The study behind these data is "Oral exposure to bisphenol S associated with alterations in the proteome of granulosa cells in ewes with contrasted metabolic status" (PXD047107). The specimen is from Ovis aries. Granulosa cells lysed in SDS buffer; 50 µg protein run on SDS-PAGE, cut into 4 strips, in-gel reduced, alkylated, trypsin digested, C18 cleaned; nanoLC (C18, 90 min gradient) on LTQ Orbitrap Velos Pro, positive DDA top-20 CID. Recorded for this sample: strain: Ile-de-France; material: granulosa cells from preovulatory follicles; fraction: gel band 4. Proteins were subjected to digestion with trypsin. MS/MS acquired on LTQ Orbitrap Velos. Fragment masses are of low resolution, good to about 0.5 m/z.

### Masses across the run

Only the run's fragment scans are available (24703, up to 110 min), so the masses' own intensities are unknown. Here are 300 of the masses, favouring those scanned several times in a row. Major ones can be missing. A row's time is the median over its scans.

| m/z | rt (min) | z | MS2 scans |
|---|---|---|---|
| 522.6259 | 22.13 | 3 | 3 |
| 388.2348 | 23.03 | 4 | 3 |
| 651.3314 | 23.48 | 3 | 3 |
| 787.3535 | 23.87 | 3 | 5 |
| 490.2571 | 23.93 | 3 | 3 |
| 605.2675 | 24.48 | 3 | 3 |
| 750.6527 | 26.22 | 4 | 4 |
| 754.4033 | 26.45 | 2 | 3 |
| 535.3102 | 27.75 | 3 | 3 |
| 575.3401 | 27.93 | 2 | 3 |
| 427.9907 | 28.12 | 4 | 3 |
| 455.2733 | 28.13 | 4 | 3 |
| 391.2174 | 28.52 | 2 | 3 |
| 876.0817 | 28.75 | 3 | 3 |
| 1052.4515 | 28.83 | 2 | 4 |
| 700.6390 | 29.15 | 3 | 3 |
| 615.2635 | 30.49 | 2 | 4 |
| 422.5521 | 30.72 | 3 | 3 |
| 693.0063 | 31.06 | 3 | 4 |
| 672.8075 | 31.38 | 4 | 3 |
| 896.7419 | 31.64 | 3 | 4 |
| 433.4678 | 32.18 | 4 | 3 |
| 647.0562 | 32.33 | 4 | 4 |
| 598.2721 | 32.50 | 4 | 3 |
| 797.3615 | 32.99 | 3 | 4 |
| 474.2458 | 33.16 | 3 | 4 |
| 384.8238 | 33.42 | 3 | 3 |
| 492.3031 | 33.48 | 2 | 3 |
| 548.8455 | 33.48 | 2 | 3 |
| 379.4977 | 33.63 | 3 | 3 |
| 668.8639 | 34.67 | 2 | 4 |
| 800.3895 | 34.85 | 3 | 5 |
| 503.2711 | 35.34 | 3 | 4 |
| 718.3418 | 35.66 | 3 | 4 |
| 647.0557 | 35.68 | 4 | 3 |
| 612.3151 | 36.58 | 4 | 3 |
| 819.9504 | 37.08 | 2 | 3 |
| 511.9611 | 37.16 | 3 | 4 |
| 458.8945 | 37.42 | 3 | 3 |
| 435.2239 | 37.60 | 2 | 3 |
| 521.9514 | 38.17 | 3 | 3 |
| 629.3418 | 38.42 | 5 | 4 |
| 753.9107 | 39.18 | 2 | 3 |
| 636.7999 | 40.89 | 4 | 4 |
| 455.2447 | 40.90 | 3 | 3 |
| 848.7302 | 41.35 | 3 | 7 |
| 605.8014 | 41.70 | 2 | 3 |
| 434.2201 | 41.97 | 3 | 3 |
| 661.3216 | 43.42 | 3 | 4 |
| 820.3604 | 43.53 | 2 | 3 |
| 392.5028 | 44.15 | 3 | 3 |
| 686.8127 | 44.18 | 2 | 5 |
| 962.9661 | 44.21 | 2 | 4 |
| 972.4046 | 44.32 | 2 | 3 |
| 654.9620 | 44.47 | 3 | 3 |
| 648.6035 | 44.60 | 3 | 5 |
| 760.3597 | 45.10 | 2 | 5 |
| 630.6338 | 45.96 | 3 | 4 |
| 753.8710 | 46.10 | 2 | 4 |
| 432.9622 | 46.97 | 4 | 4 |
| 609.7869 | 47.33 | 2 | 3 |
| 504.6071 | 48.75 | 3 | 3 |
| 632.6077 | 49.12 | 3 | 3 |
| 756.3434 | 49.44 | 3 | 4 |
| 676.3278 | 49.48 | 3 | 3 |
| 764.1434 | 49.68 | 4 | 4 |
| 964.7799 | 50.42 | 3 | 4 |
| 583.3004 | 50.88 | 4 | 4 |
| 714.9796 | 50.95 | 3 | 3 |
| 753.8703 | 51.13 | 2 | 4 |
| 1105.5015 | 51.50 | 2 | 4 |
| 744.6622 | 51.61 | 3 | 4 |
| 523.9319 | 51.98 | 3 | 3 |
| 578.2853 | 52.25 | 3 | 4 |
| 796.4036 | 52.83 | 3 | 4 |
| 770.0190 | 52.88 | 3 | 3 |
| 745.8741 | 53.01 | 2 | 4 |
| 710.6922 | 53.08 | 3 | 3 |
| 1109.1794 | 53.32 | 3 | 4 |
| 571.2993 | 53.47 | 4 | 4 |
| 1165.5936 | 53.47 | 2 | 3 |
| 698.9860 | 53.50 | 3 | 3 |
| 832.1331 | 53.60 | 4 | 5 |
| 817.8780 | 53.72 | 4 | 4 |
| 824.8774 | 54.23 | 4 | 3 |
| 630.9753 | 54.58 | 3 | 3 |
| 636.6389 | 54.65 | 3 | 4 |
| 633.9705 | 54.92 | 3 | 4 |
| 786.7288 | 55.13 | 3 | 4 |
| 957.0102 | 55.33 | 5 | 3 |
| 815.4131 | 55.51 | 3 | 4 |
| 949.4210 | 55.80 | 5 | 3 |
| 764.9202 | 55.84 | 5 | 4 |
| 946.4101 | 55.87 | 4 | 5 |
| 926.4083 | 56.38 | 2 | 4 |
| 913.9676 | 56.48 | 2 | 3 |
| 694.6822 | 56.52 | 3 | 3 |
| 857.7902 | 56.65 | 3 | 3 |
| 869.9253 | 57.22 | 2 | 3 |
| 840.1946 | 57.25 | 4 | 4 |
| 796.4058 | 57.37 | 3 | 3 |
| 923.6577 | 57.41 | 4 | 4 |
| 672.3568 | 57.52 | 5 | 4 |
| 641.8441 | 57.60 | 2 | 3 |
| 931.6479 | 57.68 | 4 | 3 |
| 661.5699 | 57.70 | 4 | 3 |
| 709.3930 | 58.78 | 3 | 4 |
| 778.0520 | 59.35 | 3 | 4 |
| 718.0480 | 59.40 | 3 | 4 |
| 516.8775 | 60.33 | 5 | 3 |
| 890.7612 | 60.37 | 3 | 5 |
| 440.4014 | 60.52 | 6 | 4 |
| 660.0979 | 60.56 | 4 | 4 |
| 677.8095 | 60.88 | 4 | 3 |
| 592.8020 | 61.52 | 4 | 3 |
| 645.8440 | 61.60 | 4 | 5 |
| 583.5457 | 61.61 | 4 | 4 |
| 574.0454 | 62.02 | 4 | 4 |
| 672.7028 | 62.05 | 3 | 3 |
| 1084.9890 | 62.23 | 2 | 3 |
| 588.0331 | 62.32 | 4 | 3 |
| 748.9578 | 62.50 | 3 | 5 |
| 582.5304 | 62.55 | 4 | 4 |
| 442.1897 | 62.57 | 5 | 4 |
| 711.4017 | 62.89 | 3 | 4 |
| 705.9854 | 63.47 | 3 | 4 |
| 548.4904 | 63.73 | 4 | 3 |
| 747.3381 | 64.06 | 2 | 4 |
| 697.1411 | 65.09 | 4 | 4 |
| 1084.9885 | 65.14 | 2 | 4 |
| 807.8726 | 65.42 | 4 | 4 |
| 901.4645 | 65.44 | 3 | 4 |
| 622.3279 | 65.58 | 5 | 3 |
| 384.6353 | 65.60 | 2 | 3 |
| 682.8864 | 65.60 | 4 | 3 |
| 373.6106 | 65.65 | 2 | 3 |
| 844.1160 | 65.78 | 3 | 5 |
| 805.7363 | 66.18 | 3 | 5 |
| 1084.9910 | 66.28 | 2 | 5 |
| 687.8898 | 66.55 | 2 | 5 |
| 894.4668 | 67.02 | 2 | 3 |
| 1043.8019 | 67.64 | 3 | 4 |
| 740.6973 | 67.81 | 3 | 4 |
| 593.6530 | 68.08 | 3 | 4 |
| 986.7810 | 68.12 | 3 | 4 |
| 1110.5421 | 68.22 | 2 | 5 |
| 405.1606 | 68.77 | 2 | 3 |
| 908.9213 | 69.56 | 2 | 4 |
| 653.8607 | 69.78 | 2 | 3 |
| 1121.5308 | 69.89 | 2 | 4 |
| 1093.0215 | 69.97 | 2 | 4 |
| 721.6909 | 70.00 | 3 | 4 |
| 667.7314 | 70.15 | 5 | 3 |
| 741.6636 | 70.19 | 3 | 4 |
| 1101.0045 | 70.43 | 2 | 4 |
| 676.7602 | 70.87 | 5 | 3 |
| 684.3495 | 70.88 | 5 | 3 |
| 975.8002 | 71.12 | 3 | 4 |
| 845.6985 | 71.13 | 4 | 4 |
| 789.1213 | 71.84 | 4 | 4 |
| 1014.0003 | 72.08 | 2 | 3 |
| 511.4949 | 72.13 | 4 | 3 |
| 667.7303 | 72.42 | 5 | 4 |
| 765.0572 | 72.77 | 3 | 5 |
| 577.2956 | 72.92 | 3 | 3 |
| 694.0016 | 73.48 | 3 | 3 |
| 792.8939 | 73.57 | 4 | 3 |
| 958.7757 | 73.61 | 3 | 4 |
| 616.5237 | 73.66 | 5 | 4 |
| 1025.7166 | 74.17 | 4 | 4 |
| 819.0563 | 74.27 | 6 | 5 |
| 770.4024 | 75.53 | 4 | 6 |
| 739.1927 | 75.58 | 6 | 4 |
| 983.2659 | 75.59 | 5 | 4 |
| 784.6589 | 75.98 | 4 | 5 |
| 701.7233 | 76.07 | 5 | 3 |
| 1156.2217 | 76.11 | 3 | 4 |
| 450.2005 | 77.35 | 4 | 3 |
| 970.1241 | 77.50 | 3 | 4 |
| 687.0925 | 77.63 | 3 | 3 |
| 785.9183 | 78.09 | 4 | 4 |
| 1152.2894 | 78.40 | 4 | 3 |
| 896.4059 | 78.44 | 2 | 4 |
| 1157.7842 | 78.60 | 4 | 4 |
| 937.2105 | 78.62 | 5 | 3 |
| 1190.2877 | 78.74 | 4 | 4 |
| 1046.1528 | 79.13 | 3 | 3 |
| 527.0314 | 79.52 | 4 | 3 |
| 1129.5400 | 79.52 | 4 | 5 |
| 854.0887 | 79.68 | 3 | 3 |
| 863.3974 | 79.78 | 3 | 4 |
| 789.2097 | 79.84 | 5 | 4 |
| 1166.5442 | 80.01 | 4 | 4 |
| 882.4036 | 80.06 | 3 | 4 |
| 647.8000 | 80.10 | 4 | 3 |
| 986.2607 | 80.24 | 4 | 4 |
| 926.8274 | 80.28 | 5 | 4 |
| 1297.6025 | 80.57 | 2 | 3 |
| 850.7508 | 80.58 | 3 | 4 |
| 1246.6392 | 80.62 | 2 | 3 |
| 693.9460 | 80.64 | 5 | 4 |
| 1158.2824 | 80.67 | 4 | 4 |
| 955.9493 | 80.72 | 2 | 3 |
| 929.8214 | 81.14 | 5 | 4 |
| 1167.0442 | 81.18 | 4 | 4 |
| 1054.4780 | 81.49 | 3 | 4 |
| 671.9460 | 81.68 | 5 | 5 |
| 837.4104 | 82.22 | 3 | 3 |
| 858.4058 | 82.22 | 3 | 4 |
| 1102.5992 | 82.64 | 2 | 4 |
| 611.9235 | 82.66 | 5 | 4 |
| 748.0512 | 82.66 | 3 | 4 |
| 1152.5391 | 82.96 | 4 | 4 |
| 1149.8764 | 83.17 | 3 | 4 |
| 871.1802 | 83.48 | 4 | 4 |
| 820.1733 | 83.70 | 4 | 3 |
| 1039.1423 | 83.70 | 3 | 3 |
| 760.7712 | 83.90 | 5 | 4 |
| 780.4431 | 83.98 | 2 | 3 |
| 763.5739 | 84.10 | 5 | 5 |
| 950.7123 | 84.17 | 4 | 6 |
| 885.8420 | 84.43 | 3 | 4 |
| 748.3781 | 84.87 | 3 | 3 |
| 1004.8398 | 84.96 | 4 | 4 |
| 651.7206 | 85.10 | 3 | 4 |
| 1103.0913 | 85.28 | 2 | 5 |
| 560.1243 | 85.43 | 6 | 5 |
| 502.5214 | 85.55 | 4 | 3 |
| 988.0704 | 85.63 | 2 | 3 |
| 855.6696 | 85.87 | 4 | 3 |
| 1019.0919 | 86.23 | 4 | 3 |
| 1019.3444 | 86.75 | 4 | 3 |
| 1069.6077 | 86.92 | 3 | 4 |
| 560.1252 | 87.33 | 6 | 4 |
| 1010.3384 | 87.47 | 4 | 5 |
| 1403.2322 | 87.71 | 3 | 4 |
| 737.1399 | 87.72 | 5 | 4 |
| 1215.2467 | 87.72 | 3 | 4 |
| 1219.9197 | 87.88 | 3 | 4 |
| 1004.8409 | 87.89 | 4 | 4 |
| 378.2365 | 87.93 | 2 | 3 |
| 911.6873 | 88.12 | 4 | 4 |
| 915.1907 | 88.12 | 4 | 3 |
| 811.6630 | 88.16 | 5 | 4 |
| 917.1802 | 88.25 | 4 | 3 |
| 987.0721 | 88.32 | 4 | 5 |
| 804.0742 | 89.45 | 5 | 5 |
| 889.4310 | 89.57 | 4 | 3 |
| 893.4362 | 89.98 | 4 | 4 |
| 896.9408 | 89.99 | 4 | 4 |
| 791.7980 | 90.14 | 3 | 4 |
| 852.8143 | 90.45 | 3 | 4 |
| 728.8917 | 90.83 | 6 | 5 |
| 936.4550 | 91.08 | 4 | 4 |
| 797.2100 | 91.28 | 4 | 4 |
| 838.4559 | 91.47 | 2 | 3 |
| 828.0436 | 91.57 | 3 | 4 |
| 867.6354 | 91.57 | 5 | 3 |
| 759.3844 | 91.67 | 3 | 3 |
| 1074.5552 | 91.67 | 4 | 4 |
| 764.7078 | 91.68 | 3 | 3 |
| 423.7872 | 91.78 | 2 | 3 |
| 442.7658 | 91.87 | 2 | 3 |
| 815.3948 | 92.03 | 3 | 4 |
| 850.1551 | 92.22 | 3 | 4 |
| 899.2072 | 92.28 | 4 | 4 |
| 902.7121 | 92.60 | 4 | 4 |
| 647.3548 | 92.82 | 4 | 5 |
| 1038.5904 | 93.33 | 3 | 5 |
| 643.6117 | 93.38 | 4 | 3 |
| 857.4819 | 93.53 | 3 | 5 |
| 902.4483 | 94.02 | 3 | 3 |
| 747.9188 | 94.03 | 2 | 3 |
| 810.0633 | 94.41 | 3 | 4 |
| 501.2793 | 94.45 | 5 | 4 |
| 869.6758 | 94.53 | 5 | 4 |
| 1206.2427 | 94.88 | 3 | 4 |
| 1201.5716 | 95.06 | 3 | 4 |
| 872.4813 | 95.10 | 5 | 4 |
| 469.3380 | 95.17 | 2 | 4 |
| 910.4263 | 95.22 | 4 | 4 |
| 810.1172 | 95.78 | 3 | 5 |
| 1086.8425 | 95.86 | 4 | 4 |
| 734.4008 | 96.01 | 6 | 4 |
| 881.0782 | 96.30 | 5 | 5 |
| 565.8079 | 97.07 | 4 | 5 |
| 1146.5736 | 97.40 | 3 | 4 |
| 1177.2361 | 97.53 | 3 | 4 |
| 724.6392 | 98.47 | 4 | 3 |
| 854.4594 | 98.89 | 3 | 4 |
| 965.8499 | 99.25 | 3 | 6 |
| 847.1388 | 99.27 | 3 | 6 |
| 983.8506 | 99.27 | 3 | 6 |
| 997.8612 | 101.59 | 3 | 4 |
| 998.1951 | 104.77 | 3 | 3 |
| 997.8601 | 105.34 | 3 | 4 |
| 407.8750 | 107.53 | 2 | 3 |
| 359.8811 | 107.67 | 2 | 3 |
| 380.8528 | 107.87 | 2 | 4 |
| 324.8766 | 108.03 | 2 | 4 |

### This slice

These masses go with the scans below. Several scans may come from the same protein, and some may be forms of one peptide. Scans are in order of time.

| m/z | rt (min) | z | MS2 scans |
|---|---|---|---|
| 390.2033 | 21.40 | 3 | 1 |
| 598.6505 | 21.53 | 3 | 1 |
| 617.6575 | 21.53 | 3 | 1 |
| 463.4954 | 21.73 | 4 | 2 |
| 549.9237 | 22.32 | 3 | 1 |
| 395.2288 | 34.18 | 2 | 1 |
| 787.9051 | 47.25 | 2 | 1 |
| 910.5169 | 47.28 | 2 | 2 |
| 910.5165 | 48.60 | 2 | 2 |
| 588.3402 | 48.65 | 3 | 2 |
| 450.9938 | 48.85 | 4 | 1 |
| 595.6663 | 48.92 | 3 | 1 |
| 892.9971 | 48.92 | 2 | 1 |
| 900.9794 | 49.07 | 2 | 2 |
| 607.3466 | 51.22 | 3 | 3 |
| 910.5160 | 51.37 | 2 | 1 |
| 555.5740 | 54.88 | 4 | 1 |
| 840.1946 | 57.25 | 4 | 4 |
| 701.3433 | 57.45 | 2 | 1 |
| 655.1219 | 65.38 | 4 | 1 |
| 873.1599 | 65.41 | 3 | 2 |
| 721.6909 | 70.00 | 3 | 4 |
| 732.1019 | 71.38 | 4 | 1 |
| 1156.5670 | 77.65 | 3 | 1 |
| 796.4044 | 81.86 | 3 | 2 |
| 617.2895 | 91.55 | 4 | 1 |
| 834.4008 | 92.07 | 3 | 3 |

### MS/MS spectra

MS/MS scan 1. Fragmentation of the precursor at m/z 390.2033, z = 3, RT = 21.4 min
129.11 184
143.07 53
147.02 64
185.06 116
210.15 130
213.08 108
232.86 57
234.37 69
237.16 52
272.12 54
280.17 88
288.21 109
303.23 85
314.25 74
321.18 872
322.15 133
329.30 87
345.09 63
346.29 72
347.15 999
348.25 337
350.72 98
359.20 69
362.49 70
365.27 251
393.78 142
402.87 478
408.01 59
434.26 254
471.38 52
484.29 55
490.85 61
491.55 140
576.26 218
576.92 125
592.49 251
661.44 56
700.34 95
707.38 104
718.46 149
Possible sequences: {"QVHPDTGISSK": 0.99}
Protein: Histone H2B (JEQ12_010697, A0A6P3EP13)
Fragment matches: y1-H2O+ 129.11, y1+ 147.02, b2-H2O+ 210.15, y5-H2O++ 237.16, b5-H2O++ 280.17, y3-H2O+ 303.23, y3+ 321.18, b3-H2O+ 347.15, b7-H2O++ 359.20, b3+ 365.27, y8-H2O++ 393.78, y8++ 402.87, y4+ 434.26, y9++ 471.38, y5+ 491.55, y6+ 592.49, y7+ 707.38

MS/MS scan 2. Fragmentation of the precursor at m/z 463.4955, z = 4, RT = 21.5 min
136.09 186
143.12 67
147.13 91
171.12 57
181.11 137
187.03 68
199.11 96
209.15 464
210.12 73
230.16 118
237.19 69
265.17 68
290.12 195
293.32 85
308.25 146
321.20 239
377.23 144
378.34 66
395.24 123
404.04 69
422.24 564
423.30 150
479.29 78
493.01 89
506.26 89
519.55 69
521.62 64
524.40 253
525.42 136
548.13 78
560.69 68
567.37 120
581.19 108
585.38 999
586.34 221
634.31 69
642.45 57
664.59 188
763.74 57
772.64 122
Possible sequences: {"HAVSEGTK[Carbamidomethyl]AVTKYTSSK": 0.45, "HAVSEGTKAVTK[Carbamidomethyl]YTSSK": 0.20}
The site of the modification is ambiguous.
Protein: Histone H2B (JEQ12_010697, A0A6P3EP13), if the peptide is right
Fragment matches, assuming the first: imm Y 136.09, y1+ 147.13, a2+ 181.11, b2+ 209.15, b3-H2O+ or b8+++ 290.12, y5++ 293.32, b3+ 308.25, y3+ 321.20, b4-H2O+ 377.23, b4+ 395.24, y4+ 422.24, y4+ 13C 423.30, y9++ 493.01, b5-H2O+ 506.26, b10++ 519.55, b5+ 524.40, y5-H2O+ 567.37, b6+ 581.19, y5+ or y10++ 585.38, y12++ 664.59, y14++ 772.64

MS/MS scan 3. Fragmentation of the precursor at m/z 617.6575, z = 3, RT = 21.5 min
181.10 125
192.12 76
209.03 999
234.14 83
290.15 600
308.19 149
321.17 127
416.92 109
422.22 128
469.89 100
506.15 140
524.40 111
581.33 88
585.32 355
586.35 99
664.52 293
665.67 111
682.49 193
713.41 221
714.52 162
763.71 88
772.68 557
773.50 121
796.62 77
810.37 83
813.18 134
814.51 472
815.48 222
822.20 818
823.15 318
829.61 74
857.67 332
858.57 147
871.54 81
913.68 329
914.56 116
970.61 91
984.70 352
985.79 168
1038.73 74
Possible sequences: {"HAVSEGTK[Carbamidomethyl]AVTKYTSSK": 0.75}
Protein: Histone H2B (JEQ12_010697, A0A6P3EP13), if the peptide is right
Fragment matches: a2+ 181.10, b2-NH3+ 192.12, b2+ 209.03, y2+ 234.14, b3-H2O+ or b8+++ 290.15, b3+ 308.19, y3+ 321.17, y4+ 422.22, b9++ 469.89, b5+ 524.40, b6+ 581.33, y5+ 585.32, y5+ 13C 586.35, y12++ 664.52, y6+ 713.41, y14++ 772.68, y7-H2O+ 796.62, y15-H2O++ 813.18, y7+ 814.51, y7+ 13C 815.48, y15++ 822.20, y16++ 857.67, y8+ 913.68, y8+ 13C 914.56, y9+ 984.70, y9+ 13C 985.79

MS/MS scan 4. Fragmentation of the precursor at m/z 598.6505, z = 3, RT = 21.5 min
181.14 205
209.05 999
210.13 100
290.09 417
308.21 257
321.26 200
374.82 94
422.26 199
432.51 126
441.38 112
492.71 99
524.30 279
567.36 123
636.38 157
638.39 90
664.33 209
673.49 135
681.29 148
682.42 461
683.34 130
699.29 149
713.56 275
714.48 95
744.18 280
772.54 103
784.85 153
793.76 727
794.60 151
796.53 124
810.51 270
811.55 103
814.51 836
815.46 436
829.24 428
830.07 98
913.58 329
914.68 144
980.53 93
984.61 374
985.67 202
Possible sequences: {"HAVSEGTKAVTKYTSSK": 0.99}
Protein: Histone H2B (JEQ12_010697, A0A6P3EP13)
Fragment matches: a2+ 181.14, b2+ 209.05, b3+ 308.21, y3+ 321.26, y4+ 422.26, b9-H2O++ 432.51, b9++ 441.38, b5+ 524.30, y5-H2O+ 567.36, b7-H2O+ 664.33, b7+ 682.42, b7+ 13C 683.34, y6+ 713.56, y6+ 13C 714.48, y14++ 744.18, y15++ 793.76, y7-H2O+ 796.53, b8+ 810.51, b8+ 13C 811.55, y7+ 814.51, y7+ 13C 815.46, y16++ 829.24, y8+ 913.58, y8+ 13C 914.68, b10+ 980.53, y9+ 984.61, y9+ 13C 985.67

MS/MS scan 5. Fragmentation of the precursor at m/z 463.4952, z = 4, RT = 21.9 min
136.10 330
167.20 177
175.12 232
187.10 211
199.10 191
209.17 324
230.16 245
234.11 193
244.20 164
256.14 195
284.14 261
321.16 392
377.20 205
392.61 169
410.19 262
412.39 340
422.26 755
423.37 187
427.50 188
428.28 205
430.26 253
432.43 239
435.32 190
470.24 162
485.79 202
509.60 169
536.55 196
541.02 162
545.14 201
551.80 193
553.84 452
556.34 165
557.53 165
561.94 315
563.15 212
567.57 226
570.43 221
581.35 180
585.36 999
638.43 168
Possible sequences: unidentified

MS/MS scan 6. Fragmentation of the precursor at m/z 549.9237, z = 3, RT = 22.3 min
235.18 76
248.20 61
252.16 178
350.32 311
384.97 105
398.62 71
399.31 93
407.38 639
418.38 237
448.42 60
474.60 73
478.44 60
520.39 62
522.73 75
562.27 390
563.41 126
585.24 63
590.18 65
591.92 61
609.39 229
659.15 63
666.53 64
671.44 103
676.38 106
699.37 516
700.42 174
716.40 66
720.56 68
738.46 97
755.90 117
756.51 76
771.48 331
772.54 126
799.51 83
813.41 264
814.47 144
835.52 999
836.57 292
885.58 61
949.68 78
Possible sequences: {"HNFYHNPELM[Oxidation]TTK": 0.99}
Protein: ATP synthase F(0) complex subunit 8 (MT-ATP8, O78751)
Fragment matches: b2-NH3+ 235.18, y2+ 248.20, b2+ 252.16, b5++ 350.32, b9+++ 384.97, b3+ 399.31, b6++ 407.38, y7++ 418.38, b8++ 520.39, b4+ 562.27, b4+ 13C 563.41, y5+ 609.39, a5+ 671.44, b5+ 699.37, b5+ 13C 700.42, y6+ 738.46, y12++ 755.90, b6+ 813.41, b6+ 13C 814.47, y7+ 835.52, y7+ 13C 836.57

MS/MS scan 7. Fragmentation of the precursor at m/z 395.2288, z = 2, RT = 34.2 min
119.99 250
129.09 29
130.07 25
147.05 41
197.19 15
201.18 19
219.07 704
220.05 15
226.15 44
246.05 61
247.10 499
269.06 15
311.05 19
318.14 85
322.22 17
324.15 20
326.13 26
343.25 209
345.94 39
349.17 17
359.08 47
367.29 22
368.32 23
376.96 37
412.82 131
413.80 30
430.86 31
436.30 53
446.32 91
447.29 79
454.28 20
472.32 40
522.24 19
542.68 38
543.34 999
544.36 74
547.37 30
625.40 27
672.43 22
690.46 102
Possible sequences: {"VFAEPKV": 0.99}
Protein: NADH dehydrogenase [ubiquinone] 1 alpha subcomplex subunit 11 (JEQ12_016431, A0A8N7XJ91)
Fragment matches: imm F 119.99, a2+ 219.07, y2+ 246.05, b2+ 247.10, b3+ 318.14, y3+ 343.25, y6++ 345.94, y4-H2O+ 454.28, y4+ 472.32, y5+ 543.34, y6+ 690.46

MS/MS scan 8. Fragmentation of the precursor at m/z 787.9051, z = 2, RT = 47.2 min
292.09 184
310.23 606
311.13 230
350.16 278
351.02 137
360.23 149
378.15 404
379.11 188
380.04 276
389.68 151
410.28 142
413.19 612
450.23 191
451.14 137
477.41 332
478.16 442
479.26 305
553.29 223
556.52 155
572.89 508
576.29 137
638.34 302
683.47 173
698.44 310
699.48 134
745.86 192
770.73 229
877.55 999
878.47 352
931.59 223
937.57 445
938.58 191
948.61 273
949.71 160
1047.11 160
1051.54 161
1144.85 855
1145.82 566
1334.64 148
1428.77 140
Possible sequences: {"[Acetyl]-SETAPVAPAAPPPAEK": 0.90}
Protein: Uncharacterized protein (JEQ12_010686, A0A6P3T3Z3)
Fragment matches: b3+ 360.23, b4-H2O+ 413.19, y12++ 572.89, y6+ 638.34, b7+ 698.44, b7+ 13C 699.48, y9+ 877.55, y9+ 13C 878.47, y10-NH3+ 931.59, b10+ 937.57, b10+ 13C 938.58, y10+ 948.61, y10+ 13C 949.71, y12+ 1144.85, y12+ 13C 1145.82, b15+ 1428.77

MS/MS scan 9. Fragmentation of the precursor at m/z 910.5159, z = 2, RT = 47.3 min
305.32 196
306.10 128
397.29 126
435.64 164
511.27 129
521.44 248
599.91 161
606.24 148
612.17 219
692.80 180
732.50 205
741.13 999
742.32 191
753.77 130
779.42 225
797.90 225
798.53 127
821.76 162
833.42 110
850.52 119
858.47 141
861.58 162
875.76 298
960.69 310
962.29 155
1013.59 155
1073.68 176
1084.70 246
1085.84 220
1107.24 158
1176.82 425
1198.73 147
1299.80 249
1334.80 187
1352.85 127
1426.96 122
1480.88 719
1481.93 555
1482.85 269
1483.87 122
Possible sequences: {"LLLPGELAK[Carbamidomethyl]HAVSEGTK": 0.25, "LLLPGELAKH[Carbamidomethyl]AVSEGTK": 0.15}
The site of the modification is ambiguous.
Protein: Histone H2B (JEQ12_010697, A0A6P3EP13), if the peptide is right
Fragment matches, assuming the first: y3+ 305.32, y5+ 521.44, y13++ 692.80, y14++ 741.13, y9+ 1013.59, y10+ 1084.70, b12+ 1299.80, y14+ 1480.88, y14+ 13C 1481.93

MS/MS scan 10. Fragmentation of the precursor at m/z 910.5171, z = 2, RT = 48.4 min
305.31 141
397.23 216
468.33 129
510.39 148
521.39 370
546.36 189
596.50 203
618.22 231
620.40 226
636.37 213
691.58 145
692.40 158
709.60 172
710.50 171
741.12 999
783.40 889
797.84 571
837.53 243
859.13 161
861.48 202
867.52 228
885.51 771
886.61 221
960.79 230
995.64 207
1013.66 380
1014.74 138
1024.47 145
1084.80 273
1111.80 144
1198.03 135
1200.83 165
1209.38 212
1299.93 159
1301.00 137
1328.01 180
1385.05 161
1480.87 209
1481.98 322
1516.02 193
Possible sequences: {"LLLPGELAKH[Carbamidomethyl]AVSEGTK": 0.85}
Protein: Histone H2B (JEQ12_010697, A0A6P3EP13)
Fragment matches: y3+ 305.31, y5+ 521.39, y6+ 620.40, y7+ 691.58, y13++ 692.40, y14++ 741.12, y15++ 797.84, b16++ 837.53, y8-H2O+ 867.52, y8+ 885.51, y8+ 13C 886.61, y9-H2O+ 995.64, y9+ 1013.66, y9+ 13C 1014.74, y10+ 1084.80, b10-H2O+ 1111.80, b11+ 1200.83, b12+ 1299.93, b12+ 13C 1301.00, y14+ 1480.87, b14+ 1516.02

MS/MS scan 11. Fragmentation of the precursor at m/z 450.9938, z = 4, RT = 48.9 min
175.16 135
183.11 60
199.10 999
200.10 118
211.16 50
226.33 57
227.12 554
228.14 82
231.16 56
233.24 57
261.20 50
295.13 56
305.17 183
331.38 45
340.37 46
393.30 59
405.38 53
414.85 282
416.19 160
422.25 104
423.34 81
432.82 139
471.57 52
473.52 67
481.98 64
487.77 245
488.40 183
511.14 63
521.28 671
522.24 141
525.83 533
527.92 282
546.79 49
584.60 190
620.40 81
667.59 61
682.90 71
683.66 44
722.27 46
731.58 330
Possible sequences: {"LLLPGELAKHAVSEGTK + a calcium ion in place of two protons (+37.947 Da) (site open)": 0.40}
Protein: Histone H2B (JEQ12_010697, A0A6P3EP13), if the peptide is right
Fragment matches: a2+ 199.10, b2+ 227.12, y2-NH3+ 231.16, y5++ 261.20, y3+ 305.17, b3+ 340.37, y8++ 414.85, y4-H2O+ 416.19, b9++ 487.77, y5+ 521.28, y5+ 13C 522.24, y15+++ 525.83, y6+ 620.40, y13++ 682.90, y14++ 731.58

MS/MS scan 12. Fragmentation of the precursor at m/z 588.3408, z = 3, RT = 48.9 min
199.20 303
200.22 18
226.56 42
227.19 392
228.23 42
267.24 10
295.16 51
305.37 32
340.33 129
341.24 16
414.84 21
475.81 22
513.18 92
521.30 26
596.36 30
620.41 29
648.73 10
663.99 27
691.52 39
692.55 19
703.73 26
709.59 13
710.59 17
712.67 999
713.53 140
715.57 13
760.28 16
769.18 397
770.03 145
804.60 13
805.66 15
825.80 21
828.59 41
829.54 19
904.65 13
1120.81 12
Relative to scan 10, this peptide measures about 57.02 Da lighter. Shared peaks include scan 10's y3+, y5+, y6+ and y7+. Shifted by that mass, divided by the ion's charge: that scan's y8+ to 828.59, y13++ to 663.99, y14++ to 712.67, y15++ to 769.18.
Possible sequences: {"LLLPGELAKHAVSEGTK": 0.99}
Protein: Histone H2B (JEQ12_010697, A0A6P3EP13)
Fragment matches: a2+ 199.20, b2+ 227.19, y3+ 305.37, b3+ 340.33, y8++ 414.84, y15+++ 513.18, y5+ 521.30, y6+ 620.41, y13++ 663.99, y7+ 691.52, y7+ 13C 692.55, y14++ 712.67, y15++ 769.18, y16++ 825.80, y8+ 828.59, y8+ 13C 829.54

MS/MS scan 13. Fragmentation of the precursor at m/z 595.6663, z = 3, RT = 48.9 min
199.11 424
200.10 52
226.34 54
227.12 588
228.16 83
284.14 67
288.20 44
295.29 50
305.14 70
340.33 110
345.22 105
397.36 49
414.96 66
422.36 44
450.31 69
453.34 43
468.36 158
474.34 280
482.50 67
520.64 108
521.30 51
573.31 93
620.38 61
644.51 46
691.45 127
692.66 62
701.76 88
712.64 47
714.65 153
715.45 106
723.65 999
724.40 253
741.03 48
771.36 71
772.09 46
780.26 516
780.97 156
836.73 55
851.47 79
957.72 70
Compared with scan 12, the neutral mass is about 21.98 Da heavier. Recurring here: that scan's b2+, b3+, y3+, y5+, y6+, y7+ and y8++. Shifted by that mass, divided by the ion's charge: scan 12's y14++ to 723.65, y15++ to 780.26, y15+++ to 520.64, y16++ to 836.73.
Possible sequences: {"LLLPGELAKHAVSEGTK, carrying a sodium ion in place of a proton (+21.982 Da) at an undetermined site": 0.90}
Protein: Histone H2B (JEQ12_010697, A0A6P3EP13)
Fragment matches: a2+ 199.11, b2+ 227.12, y3-NH3+ 288.20, y3+ 305.14, b3+ 340.33, y8++ 414.96, y15+++ 520.64, y5+ 521.30, y6+ 620.38, y7+ 691.45, y14-H2O++ 714.65, y14++ 723.65, b14++ 741.03, y15++ 780.26, y16++ 836.73, b9+ 957.72

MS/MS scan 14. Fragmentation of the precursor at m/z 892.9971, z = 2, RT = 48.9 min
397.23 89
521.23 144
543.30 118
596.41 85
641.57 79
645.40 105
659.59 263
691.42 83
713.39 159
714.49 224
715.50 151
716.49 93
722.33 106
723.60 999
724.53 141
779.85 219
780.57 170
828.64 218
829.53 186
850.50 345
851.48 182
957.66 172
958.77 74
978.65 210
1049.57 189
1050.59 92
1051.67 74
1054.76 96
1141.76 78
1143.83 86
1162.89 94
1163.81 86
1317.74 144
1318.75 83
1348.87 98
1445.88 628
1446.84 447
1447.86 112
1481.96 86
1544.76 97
Same neutral mass as scan 13, in a different charge state and at about the same time. Shared peaks include that scan's b9+, y5+, y7+, y14++ and y15++.
Possible sequences: {"LLLPGELAKHAVSEGTK with a sodium ion in place of a proton (+21.982 Da) (unlocalised)": 0.90}
Protein: Histone H2B (JEQ12_010697, A0A6P3EP13)
Fragment matches: y5+ 521.23, b6+ 645.40, y7+ 691.42, y14-H2O++ 714.49, y14++ 723.60, y15++ 779.85, y8+ 828.64, b9+ 957.66, b9+ 13C 958.77, y13+ 1348.87, y14+ 1445.88, y14+ 13C 1446.84

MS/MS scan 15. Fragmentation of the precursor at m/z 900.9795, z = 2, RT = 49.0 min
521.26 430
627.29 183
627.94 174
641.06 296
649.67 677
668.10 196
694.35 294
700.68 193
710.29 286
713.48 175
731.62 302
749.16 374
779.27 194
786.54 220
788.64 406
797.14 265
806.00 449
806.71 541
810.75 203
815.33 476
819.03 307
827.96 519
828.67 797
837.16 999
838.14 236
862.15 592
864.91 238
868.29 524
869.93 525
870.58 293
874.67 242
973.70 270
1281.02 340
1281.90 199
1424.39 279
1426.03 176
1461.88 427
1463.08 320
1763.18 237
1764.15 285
Possible sequences: none found

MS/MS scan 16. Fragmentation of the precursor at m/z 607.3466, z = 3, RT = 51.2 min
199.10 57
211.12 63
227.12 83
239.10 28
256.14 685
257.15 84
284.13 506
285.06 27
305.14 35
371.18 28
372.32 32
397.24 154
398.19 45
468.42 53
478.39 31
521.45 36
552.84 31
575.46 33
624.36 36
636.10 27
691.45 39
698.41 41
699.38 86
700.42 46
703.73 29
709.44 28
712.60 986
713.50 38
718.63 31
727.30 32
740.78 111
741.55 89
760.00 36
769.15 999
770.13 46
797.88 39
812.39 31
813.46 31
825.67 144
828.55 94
Possible sequences: unknown

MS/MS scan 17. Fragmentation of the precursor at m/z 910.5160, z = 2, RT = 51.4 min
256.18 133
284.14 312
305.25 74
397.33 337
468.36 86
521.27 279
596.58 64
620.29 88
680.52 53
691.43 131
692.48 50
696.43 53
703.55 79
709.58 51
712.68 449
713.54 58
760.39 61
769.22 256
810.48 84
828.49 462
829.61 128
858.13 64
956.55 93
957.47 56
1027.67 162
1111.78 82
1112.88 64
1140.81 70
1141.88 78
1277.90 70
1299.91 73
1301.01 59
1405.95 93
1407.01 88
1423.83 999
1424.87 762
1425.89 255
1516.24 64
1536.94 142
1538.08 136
The same precursor as scan 10, but 3 min later. A modification may sit on another residue here, which would move the fragments between the two sites. Recurring here: scan 10's b12+, y3+, y5+, y6+ and y7+.
Possible sequences: {"[Carbamidomethyl]-LLLPGELAKHAVSEGTK": 0.70}
Protein: Histone H2B (JEQ12_010697, A0A6P3EP13), if the peptide is right
Fragment matches: a2+ 256.18, b2+ 284.14, y3+ 305.25, b3+ 397.33, y5+ 521.27, y6+ 620.29, b6+ 680.52, y7+ 691.43, y7+ 13C 692.48, y14-H2O++ 703.55, y14++ 712.68, y15++ 769.22, y8-H2O+ 810.48, y8+ 828.49, y8+ 13C 829.61, y9+ 956.55, y9+ 13C 957.47, y10+ 1027.67, b10-H2O+ 1111.78, b10-H2O+ 13C 1112.88, y11+ 1140.81, b12+ 1299.91, b12+ 13C 1301.01, y14+ 1423.83, y14+ 13C 1424.87, y15+ 1536.94, y15+ 13C 1538.08

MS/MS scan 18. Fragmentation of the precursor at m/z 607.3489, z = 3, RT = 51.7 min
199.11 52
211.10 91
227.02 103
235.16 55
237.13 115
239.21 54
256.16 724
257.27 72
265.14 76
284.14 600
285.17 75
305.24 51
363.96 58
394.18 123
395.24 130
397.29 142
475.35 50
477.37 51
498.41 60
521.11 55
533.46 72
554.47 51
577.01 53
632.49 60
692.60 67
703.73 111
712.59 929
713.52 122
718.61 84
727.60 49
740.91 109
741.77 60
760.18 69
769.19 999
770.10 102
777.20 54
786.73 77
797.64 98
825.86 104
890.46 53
Possible sequences: {"[Carbamidomethyl]-LLLPGELAKHAVSEGTK": 0.35}
Protein: Histone H2B (JEQ12_010697, A0A6P3EP13), if the peptide is right
Fragment matches: a2+ 256.16, b2+ 284.14, y3+ 305.24, b3+ 397.29, y5+ 521.11, b5-H2O+ 533.46, y14-H2O++ or y14-NH3++ 703.73, y14++ 712.59, y15++ 769.19, y16++ 825.86

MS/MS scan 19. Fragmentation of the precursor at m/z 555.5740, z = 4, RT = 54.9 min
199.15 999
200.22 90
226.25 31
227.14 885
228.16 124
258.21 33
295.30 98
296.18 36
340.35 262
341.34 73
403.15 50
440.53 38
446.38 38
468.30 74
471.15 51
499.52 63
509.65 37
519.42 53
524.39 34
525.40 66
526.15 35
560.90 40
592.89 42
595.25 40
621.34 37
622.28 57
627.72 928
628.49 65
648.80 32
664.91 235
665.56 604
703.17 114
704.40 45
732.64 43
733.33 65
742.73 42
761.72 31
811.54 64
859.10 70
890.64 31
Possible sequences: {"LLLPGELAKHAVSEGTK[Carbamidomethyl]AVTK": 0.45, "LLLPGELAKHAVSE[Carbamidomethyl]GTKAVTK": 0.10, "LLLPGELAKH[Carbamidomethyl]AVSEGTKAVTK": 0.05, "LLLPGELAK[Carbamidomethyl]HAVSEGTKAVTK": 0.05}
The site of the modification is ambiguous.
Protein: Histone H2B (JEQ12_010697, A0A6P3EP13), if the peptide is right
Fragment matches, assuming the first: a2+ 199.15, b2+ 227.14, b3+ 340.35, b9++ 468.30, y18+++ 627.72, b13++ 665.56, y20+++ 703.17, y8+ 890.64

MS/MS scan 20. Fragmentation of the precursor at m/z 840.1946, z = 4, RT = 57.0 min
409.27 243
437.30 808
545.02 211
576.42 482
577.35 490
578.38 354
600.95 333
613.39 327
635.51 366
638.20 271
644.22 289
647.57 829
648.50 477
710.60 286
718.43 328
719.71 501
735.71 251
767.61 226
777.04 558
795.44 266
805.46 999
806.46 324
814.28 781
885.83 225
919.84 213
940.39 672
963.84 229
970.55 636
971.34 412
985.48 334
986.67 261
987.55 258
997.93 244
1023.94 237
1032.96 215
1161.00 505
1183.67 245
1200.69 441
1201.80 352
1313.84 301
Possible sequences: {"SIVHPSYNSNTLNNDIM[Carbamidomethyl]LIKLKSAASLNSR": 0.15, "SIVHPSYNSNTLNNDIMLIKLK[Carbamidomethyl]SAASLNSR": 0.10, "SIVHPSYNSNTLNNDIMLIK[Carbamidomethyl]LKSAASLNSR": 0.10}
The site of the modification is ambiguous.
Protein: Serine protease 1 (PRSS1, P00760, Bos taurus), a common contaminant, if the peptide is right
Fragment matches, assuming the first: a4+ 409.27, b4+ 437.30, y5+ 576.42, b11++ 600.95, y6+ 647.57, y7+ 718.43, y8+ 805.46, y8+ 13C 806.46, b16++ 885.83, b17-H2O++ 970.55, b9+ 985.48, b9+ 13C 986.67, b28+++ 1032.96, b11-NH3+ 1183.67, b11+ 1200.69, b11+ 13C 1201.80, b12+ 1313.84

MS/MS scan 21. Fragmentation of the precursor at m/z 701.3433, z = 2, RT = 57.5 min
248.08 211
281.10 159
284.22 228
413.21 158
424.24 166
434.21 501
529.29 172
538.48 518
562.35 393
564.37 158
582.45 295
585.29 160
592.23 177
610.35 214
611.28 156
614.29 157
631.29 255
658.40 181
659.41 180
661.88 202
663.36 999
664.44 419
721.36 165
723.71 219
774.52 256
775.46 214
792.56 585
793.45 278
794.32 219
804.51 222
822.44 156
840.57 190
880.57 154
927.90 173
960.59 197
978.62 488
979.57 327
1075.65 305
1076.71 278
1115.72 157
Possible sequences: {"[Gln->pyro-Glu]-QNTPWETKWTK": 0.99}
Protein: ATP synthase F(0) complex subunit 8 (MT-ATP8, O78751)
Fragment matches: y2+ 248.08, b4+ 424.24, y3+ 434.21, y8++ 538.48, y4+ 562.35, b5-H2O+ 592.23, b5+ 610.35, y5+ 663.36, y5+ 13C 664.44, b6-H2O+ 721.36, y6-H2O+ 774.52, y6+ 792.56, y6+ 13C 793.45, b7-H2O+ 822.44, b7+ 840.57, y7-H2O+ 960.59, y7+ 978.62, y7+ 13C 979.57, y8+ 1075.65

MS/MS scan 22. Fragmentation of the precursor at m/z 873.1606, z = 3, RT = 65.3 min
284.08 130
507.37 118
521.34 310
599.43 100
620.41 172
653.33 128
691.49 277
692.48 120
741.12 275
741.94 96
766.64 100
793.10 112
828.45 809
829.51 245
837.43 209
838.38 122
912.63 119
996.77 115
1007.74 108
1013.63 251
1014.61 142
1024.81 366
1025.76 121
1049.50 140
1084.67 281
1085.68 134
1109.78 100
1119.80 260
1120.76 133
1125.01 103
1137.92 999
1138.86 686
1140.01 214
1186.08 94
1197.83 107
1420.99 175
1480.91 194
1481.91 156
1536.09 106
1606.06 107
Possible sequences: {"EIQTAVRLLLPGELAK[Carbamidomethyl]HAVSEGTK": 0.35}
Protein: Histone H2B (JEQ12_010697, A0A6P3EP13), if the peptide is right
Fragment matches: y9++ 507.37, y5+ 521.34, y11++ 599.43, y6+ 620.41, y7+ 691.49, y14++ 741.12, y8+ 828.45, y8+ 13C 829.51, a9+ 996.77, b9-NH3+ 1007.74, y9+ 1013.63, y9+ 13C 1014.61, b9+ 1024.81, b9+ 13C 1025.76, b19++ 1049.50, y10+ 1084.67, y10+ 13C 1085.68, a10+ 1109.78, b10-H2O+ 1119.80, b10+ 1137.92, b10+ 13C 1138.86, b22++ 1186.08, y11+ 1197.83, b13+ 1420.99, y14+ 1480.91, y14+ 13C 1481.91

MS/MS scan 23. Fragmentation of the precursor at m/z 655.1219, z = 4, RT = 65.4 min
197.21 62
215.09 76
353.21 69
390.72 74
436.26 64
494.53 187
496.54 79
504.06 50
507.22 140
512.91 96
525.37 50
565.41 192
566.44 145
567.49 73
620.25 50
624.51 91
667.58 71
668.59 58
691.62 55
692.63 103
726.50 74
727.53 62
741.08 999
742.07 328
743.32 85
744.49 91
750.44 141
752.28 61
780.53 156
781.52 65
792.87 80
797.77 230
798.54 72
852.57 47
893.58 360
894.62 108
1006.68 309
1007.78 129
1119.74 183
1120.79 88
Possible sequences: {"EIQTAVRLLLPGELAK[Carbamidomethyl]HAVSEGTK": 0.20, "EIQTAVRLLLPGELAKH[Carbamidomethyl]AVSEGTK": 0.15}
The site of the modification is ambiguous.
Protein: Histone H2B (JEQ12_010697, A0A6P3EP13), if the peptide is right
Fragment matches, assuming the first: a2+ 215.09, b3-H2O+ 353.21, y14+++ 494.53, y9++ 507.22, b9++ 512.91, b5-H2O+ 525.37, y6+ 620.25, b6-H2O+ 624.51, y13++ or y19+++ 692.63, y14++ 741.08, b7-H2O+ 780.53, y15++ 797.77, b8-H2O+ 893.58, b8-H2O+ 13C 894.62, b9-H2O+ 1006.68, b9-H2O+ 13C 1007.78, b10-H2O+ 1119.74, b10-H2O+ 13C 1120.79

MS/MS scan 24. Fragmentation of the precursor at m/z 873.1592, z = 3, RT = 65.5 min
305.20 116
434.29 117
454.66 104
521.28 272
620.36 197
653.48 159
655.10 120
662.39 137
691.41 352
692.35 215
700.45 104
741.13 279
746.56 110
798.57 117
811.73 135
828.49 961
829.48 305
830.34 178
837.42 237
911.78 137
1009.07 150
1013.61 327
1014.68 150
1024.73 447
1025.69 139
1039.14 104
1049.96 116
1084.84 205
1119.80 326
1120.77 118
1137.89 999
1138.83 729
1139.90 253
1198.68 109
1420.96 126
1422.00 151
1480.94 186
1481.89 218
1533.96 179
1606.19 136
Compared with scan 10, this peptide measures about 797.44 Da heavier. Recurring here: scan 10's y3+, y5+, y6+, y7+, y9+, y14+ and y14++.
Possible sequences: {"EIQTAVRLLLPGELAK[Carbamidomethyl]HAVSEGTK": 0.85, "EIQTAVRLLLPGELAKH[Carbamidomethyl]AVSEGTK": 0.05}
The site of the modification is ambiguous.
Protein: Histone H2B (JEQ12_010697, A0A6P3EP13)
Fragment matches, assuming the first: y3+ 305.20, y4+ 434.29, y5+ 521.28, y6+ 620.36, y12-H2O++ 655.10, y7+ 691.41, y14++ 741.13, b7+ 798.57, y8+ 828.49, y8+ 13C 829.48, y9+ 1013.61, y9+ 13C 1014.68, b9+ 1024.73, b9+ 13C 1025.69, b10-H2O+ 1119.80, b10+ 1137.89, b10+ 13C 1138.83, b13+ 1420.96, y14+ 1480.94, b14+ 1533.96

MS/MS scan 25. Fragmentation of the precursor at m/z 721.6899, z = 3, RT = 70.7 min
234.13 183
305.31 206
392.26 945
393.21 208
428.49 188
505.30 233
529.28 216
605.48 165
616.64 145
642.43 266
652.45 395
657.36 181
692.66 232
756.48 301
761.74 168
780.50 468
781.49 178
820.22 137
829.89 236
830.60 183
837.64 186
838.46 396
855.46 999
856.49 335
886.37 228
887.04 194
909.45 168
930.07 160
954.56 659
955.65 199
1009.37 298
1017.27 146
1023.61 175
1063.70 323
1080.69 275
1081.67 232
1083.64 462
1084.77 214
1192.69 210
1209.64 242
Possible sequences: {"LGEDNINVVEGNEQFISASK": 0.99}
Protein: Serine protease 1 (PRSS1, P00760, Bos taurus), a common contaminant
Fragment matches: y2+ 234.13, y3+ 305.31, y4+ 392.26, y4+ 13C 393.21, b8++ 428.49, y5+ 505.30, b5+ 529.28, y11++ 605.48, b6+ 642.43, y6+ 652.45, b13++ 692.66, b14++ or b7+ 756.48, y14++ 761.74, y7+ 780.50, y7+ 13C 781.49, b15++ 829.89, b8-NH3+ 838.46, b8+ 855.46, b8+ 13C 856.49, b16++ 886.37, y8+ 909.45, b17++ 930.07, b9+ 954.56, b9+ 13C 955.65, b19++ 1009.37, y9+ 1023.61, y10+ 1080.69, y10+ 13C 1081.67, b10+ 1083.64, b10+ 13C 1084.77, y11+ 1209.64

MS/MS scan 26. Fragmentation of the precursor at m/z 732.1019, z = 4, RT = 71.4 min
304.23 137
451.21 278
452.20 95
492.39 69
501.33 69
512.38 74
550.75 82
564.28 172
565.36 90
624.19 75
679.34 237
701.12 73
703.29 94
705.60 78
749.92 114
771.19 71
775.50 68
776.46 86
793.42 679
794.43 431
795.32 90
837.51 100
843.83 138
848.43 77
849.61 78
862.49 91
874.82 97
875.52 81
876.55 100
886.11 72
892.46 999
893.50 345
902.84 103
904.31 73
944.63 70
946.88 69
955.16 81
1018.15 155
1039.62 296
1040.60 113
Possible sequences: {"QVHPDTGISSKAM[Oxidation]GIM[Oxidation]NSFVNDIFER": 0.90}
Protein: Histone H2B (JEQ12_010697, A0A6P3EP13)
Fragment matches: y2+ 304.23, y3+ 451.21, y3+ 13C 452.20, y4+ 564.28, y5+ 679.34, y6-H2O+ 775.50, y6-NH3+ 776.46, y6+ 793.42, y6+ 13C 794.43, b16++ or y14-H2O++ 843.83, b8+ 848.43, b24+++ 874.82, y7+ 892.46, y7+ 13C 893.50, y8+ or y18++ 1039.62

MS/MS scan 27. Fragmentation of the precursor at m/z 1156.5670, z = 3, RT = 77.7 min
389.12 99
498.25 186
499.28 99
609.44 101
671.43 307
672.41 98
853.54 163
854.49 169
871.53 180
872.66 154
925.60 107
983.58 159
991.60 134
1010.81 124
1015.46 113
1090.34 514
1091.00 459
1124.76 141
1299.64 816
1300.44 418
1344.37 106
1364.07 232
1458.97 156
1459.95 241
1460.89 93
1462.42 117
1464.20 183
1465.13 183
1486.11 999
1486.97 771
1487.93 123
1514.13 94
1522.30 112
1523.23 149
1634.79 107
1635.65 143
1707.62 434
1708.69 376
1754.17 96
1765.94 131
Possible sequences: {"VTPEAPFEPSQPPVIEGFSPSVYSTSEGFKEK": 0.60}
Protein: Uncharacterized protein (HIGD2A, A0AC11BAI9), if the peptide is right
Fragment matches: b5+ 498.25, b8-H2O+ 853.54, b8+ 871.53, y8+ 925.60, y30+++ 1090.34, y24++ 1299.64, y25++ 1364.07, y27++ 1486.11

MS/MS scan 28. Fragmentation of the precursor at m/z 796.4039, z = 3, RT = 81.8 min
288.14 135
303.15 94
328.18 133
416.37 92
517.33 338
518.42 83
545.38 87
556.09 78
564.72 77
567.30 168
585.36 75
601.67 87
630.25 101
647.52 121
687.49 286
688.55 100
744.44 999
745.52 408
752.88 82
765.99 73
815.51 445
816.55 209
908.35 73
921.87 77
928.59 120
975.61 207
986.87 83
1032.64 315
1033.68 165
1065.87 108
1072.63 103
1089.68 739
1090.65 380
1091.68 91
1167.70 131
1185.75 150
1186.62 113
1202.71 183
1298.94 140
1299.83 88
Possible sequences: {"EKPDDPLNYLIGGC[Carbamidomethyl]AGGLTLGAR": 0.99}
Protein: NADH dehydrogenase [ubiquinone] 1 alpha subcomplex subunit 11 (JEQ12_016431, A0A8N7XJ91)
Fragment matches: y3+ 303.15, y4+ 416.37, y5+ 517.33, y5+ 13C 518.42, y12++ 545.38, b5-H2O+ 567.30, b5+ 585.36, y7+ 687.49, y7+ 13C 688.55, y8+ 744.44, y8+ 13C 745.52, y9+ 815.51, y9+ 13C 816.55, y10+ 975.61, b19++ 986.87, y11+ 1032.64, y11+ 13C 1033.68, y21++ 1065.87, b9+ or y12-NH3+ 1072.63, y12+ 1089.68, y12+ 13C 1090.65, b10-H2O+ 1167.70, b10+ 1185.75, b10+ 13C 1186.62, y13+ 1202.71

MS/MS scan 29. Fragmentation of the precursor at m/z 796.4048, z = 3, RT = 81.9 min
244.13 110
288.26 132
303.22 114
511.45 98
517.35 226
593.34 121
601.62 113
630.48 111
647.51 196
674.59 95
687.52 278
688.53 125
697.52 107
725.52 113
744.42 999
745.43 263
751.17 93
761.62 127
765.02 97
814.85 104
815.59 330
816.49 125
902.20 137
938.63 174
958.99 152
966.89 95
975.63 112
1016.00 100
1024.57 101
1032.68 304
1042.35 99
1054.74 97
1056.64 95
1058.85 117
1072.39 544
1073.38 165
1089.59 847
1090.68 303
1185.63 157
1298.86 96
The same precursor as scan 28 and at about the same time. Shared peaks include that scan's y3+, y5+, y7+, y8+, y9+, y10+, y11+ and y12+.
Possible sequences: {"EKPDDPLNYLIGGC[Carbamidomethyl]AGGLTLGAR": 0.99}
Protein: NADH dehydrogenase [ubiquinone] 1 alpha subcomplex subunit 11 (JEQ12_016431, A0A8N7XJ91)
Fragment matches: y3+ 303.22, y5+ 517.35, y6+ 630.48, y7+ 687.52, y7+ 13C 688.53, y8+ 744.42, y8+ 13C 745.43, y9+ 815.59, y9+ 13C 816.49, y18++ 902.20, y10+ 975.63, y11+ 1032.68, y21-H2O++ 1056.64, b9+ 1072.39, b9+ 13C 1073.38, y12+ 1089.59, y12+ 13C 1090.68, b10+ 1185.63, b11+ or y14-NH3+ 1298.86

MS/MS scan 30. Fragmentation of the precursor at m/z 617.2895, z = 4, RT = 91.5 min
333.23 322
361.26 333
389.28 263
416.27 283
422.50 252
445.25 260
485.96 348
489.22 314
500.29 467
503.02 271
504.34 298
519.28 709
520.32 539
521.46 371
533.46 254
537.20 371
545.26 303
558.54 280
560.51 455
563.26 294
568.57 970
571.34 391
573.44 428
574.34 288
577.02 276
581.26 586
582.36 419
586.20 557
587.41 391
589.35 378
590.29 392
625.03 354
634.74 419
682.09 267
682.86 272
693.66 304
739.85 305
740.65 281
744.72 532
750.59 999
Possible sequences: {"AM[Oxidation]GIMNSFVNDIFERIAGEASR with a sodium ion in place of a proton (+21.982 Da); the site is not settled": 0.60, "AMGIM[Oxidation]NSFVNDIFERIAGEASR plus a sodium ion in place of a proton (+21.982 Da), site not determined": 0.25}
The site of the modification is ambiguous.
Protein: Histone H2B (JEQ12_010697, A0A6P3EP13)
Fragment matches, assuming the first: y3+ 333.23, b4+ 389.28, y4-NH3+ 445.25, y5+ 519.28, y6+ 590.29, y11++ 625.03, y12++ or y18+++ 693.66, b13++ 739.85, y13++ 750.59

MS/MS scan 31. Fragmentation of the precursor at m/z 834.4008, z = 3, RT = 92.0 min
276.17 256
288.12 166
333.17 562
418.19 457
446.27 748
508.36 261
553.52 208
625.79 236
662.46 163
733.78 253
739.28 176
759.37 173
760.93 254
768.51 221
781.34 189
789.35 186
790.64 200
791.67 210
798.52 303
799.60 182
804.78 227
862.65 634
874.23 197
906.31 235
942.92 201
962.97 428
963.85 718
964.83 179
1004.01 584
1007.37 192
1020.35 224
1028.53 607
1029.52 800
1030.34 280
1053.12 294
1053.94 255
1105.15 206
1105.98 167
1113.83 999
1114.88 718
Possible sequences: {"[Carbamidomethyl]-AM[Oxidation]GIMNSFVNDIFERIAGEASR": 0.40}
Protein: Histone H2B (JEQ12_010697, A0A6P3EP13), if the peptide is right
Fragment matches: b2+ 276.17, y3+ or b3+ 333.17, b4+ 446.27, y13++ 739.28, y14++ 789.35, y15++ 862.65, y16++ 906.31, y17++ 962.97, b18++ or y18-NH3++ 1020.35, y18++ 1028.53, y20++ 1113.83

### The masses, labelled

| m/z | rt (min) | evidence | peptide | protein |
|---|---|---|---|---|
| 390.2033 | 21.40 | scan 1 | QVHPDTGISSK | Histone H2B (A0A6P3EP13) |
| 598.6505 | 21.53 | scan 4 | HAVSEGTKAVTKYTSSK | Histone H2B (A0A6P3EP13) |
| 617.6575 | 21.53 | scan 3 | HAVSEGTK[Carbamidomethyl]AVTKYTSSK (uncertain) | Histone H2B (A0A6P3EP13), if the peptide is right |
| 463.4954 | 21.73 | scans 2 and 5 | HAVSEGTK[Carbamidomethyl]AVTKYTSSK (only a guess) | Histone H2B (A0A6P3EP13), if the peptide is right |
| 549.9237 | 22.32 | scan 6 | HNFYHNPELM[Oxidation]TTK | MT-ATP8 |
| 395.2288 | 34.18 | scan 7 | VFAEPKV | NADH dehydrogenase [ubiquinone] 1 alpha subcomplex subunit 11 (A0A8N7XJ91) |
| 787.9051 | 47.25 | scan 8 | [Acetyl]-SETAPVAPAAPPPAEK | Uncharacterized protein (A0A6P3T3Z3) |
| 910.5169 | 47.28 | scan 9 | LLLPGELAK[Carbamidomethyl]HAVSEGTK (only a guess) | Histone H2B (A0A6P3EP13), if the peptide is right |
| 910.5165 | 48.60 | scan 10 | LLLPGELAKH[Carbamidomethyl]AVSEGTK | Histone H2B (A0A6P3EP13) |
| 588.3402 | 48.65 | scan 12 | LLLPGELAKHAVSEGTK | Histone H2B (A0A6P3EP13) |
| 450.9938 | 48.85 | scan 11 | LLLPGELAKHAVSEGTK + a calcium ion in place of two protons (+37.947 Da) (site open) (only a guess) | Histone H2B (A0A6P3EP13), if the peptide is right |
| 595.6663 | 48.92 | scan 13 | LLLPGELAKHAVSEGTK, carrying a sodium ion in place of a proton (+21.982 Da) at an undetermined site | Histone H2B (A0A6P3EP13) |
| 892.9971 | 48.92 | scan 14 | LLLPGELAKHAVSEGTK with a sodium ion in place of a proton (+21.982 Da); the site is not settled | Histone H2B (A0A6P3EP13) |
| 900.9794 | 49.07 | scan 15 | no label | - |
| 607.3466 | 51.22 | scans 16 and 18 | [Carbamidomethyl]-LLLPGELAKHAVSEGTK (only a guess) | Histone H2B (A0A6P3EP13), if the peptide is right |
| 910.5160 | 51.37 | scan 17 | [Carbamidomethyl]-LLLPGELAKHAVSEGTK (uncertain) | Histone H2B (A0A6P3EP13), if the peptide is right |
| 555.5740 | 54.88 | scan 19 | LLLPGELAKHAVSEGTK[Carbamidomethyl]AVTK (only a guess) | Histone H2B (A0A6P3EP13), if the peptide is right |
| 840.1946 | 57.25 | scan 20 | SIVHPSYNSNTLNNDIM[Carbamidomethyl]LIKLKSAASLNSR (only a guess) | PRSS1 of Bos taurus, a contaminant, if the peptide is right |
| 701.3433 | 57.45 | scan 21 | [Gln->pyro-Glu]-QNTPWETKWTK | MT-ATP8 |
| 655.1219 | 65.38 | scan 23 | EIQTAVRLLLPGELAK[Carbamidomethyl]HAVSEGTK (only a guess) | Histone H2B (A0A6P3EP13), if the peptide is right |
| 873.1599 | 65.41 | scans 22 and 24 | EIQTAVRLLLPGELAK[Carbamidomethyl]HAVSEGTK (site uncertain) | Histone H2B (A0A6P3EP13) |
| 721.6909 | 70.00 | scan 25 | LGEDNINVVEGNEQFISASK | PRSS1 of Bos taurus, a contaminant |
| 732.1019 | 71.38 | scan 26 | QVHPDTGISSKAM[Oxidation]GIM[Oxidation]NSFVNDIFER | Histone H2B (A0A6P3EP13) |
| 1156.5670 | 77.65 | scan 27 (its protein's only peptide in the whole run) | VTPEAPFEPSQPPVIEGFSPSVYSTSEGFKEK (uncertain) | HIGD2A, if the peptide is right (rests on one peptide) |
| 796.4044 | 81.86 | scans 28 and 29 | EKPDDPLNYLIGGC[Carbamidomethyl]AGGLTLGAR | NADH dehydrogenase [ubiquinone] 1 alpha subcomplex subunit 11 (A0A8N7XJ91) |
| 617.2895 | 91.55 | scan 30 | AM[Oxidation]GIMNSFVNDIFERIAGEASR and a sodium ion in place of a proton (+21.982 Da), position not fixed by the fragments (site uncertain) | Histone H2B (A0A6P3EP13) |
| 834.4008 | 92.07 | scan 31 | [Carbamidomethyl]-AM[Oxidation]GIMNSFVNDIFERIAGEASR (only a guess) | Histone H2B (A0A6P3EP13), if the peptide is right |

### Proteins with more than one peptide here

- Scans 1, 4, 10, 12, 13, 14, 24, 26 and 30: 6 peptides of Histone H2B (JEQ12_010697, A0A6P3EP13). These scans cover residues 65-97 and 111-143 of its 143 residues. Scans 2, 3, 9, 11, 17, 18, 19, 22, 23 and 31 may belong here too.
- Scans 6 and 21: 2 peptides of ATP synthase F(0) complex subunit 8 (MT-ATP8, O78751). These scans cover residues 31-43 and 47-57 of its 66 residues.
- Scans 7, 28 and 29: 2 peptides of NADH dehydrogenase [ubiquinone] 1 alpha subcomplex subunit 11 (JEQ12_016431, A0A8N7XJ91). These scans cover residues 82-104 and 135-141 of its 141 residues.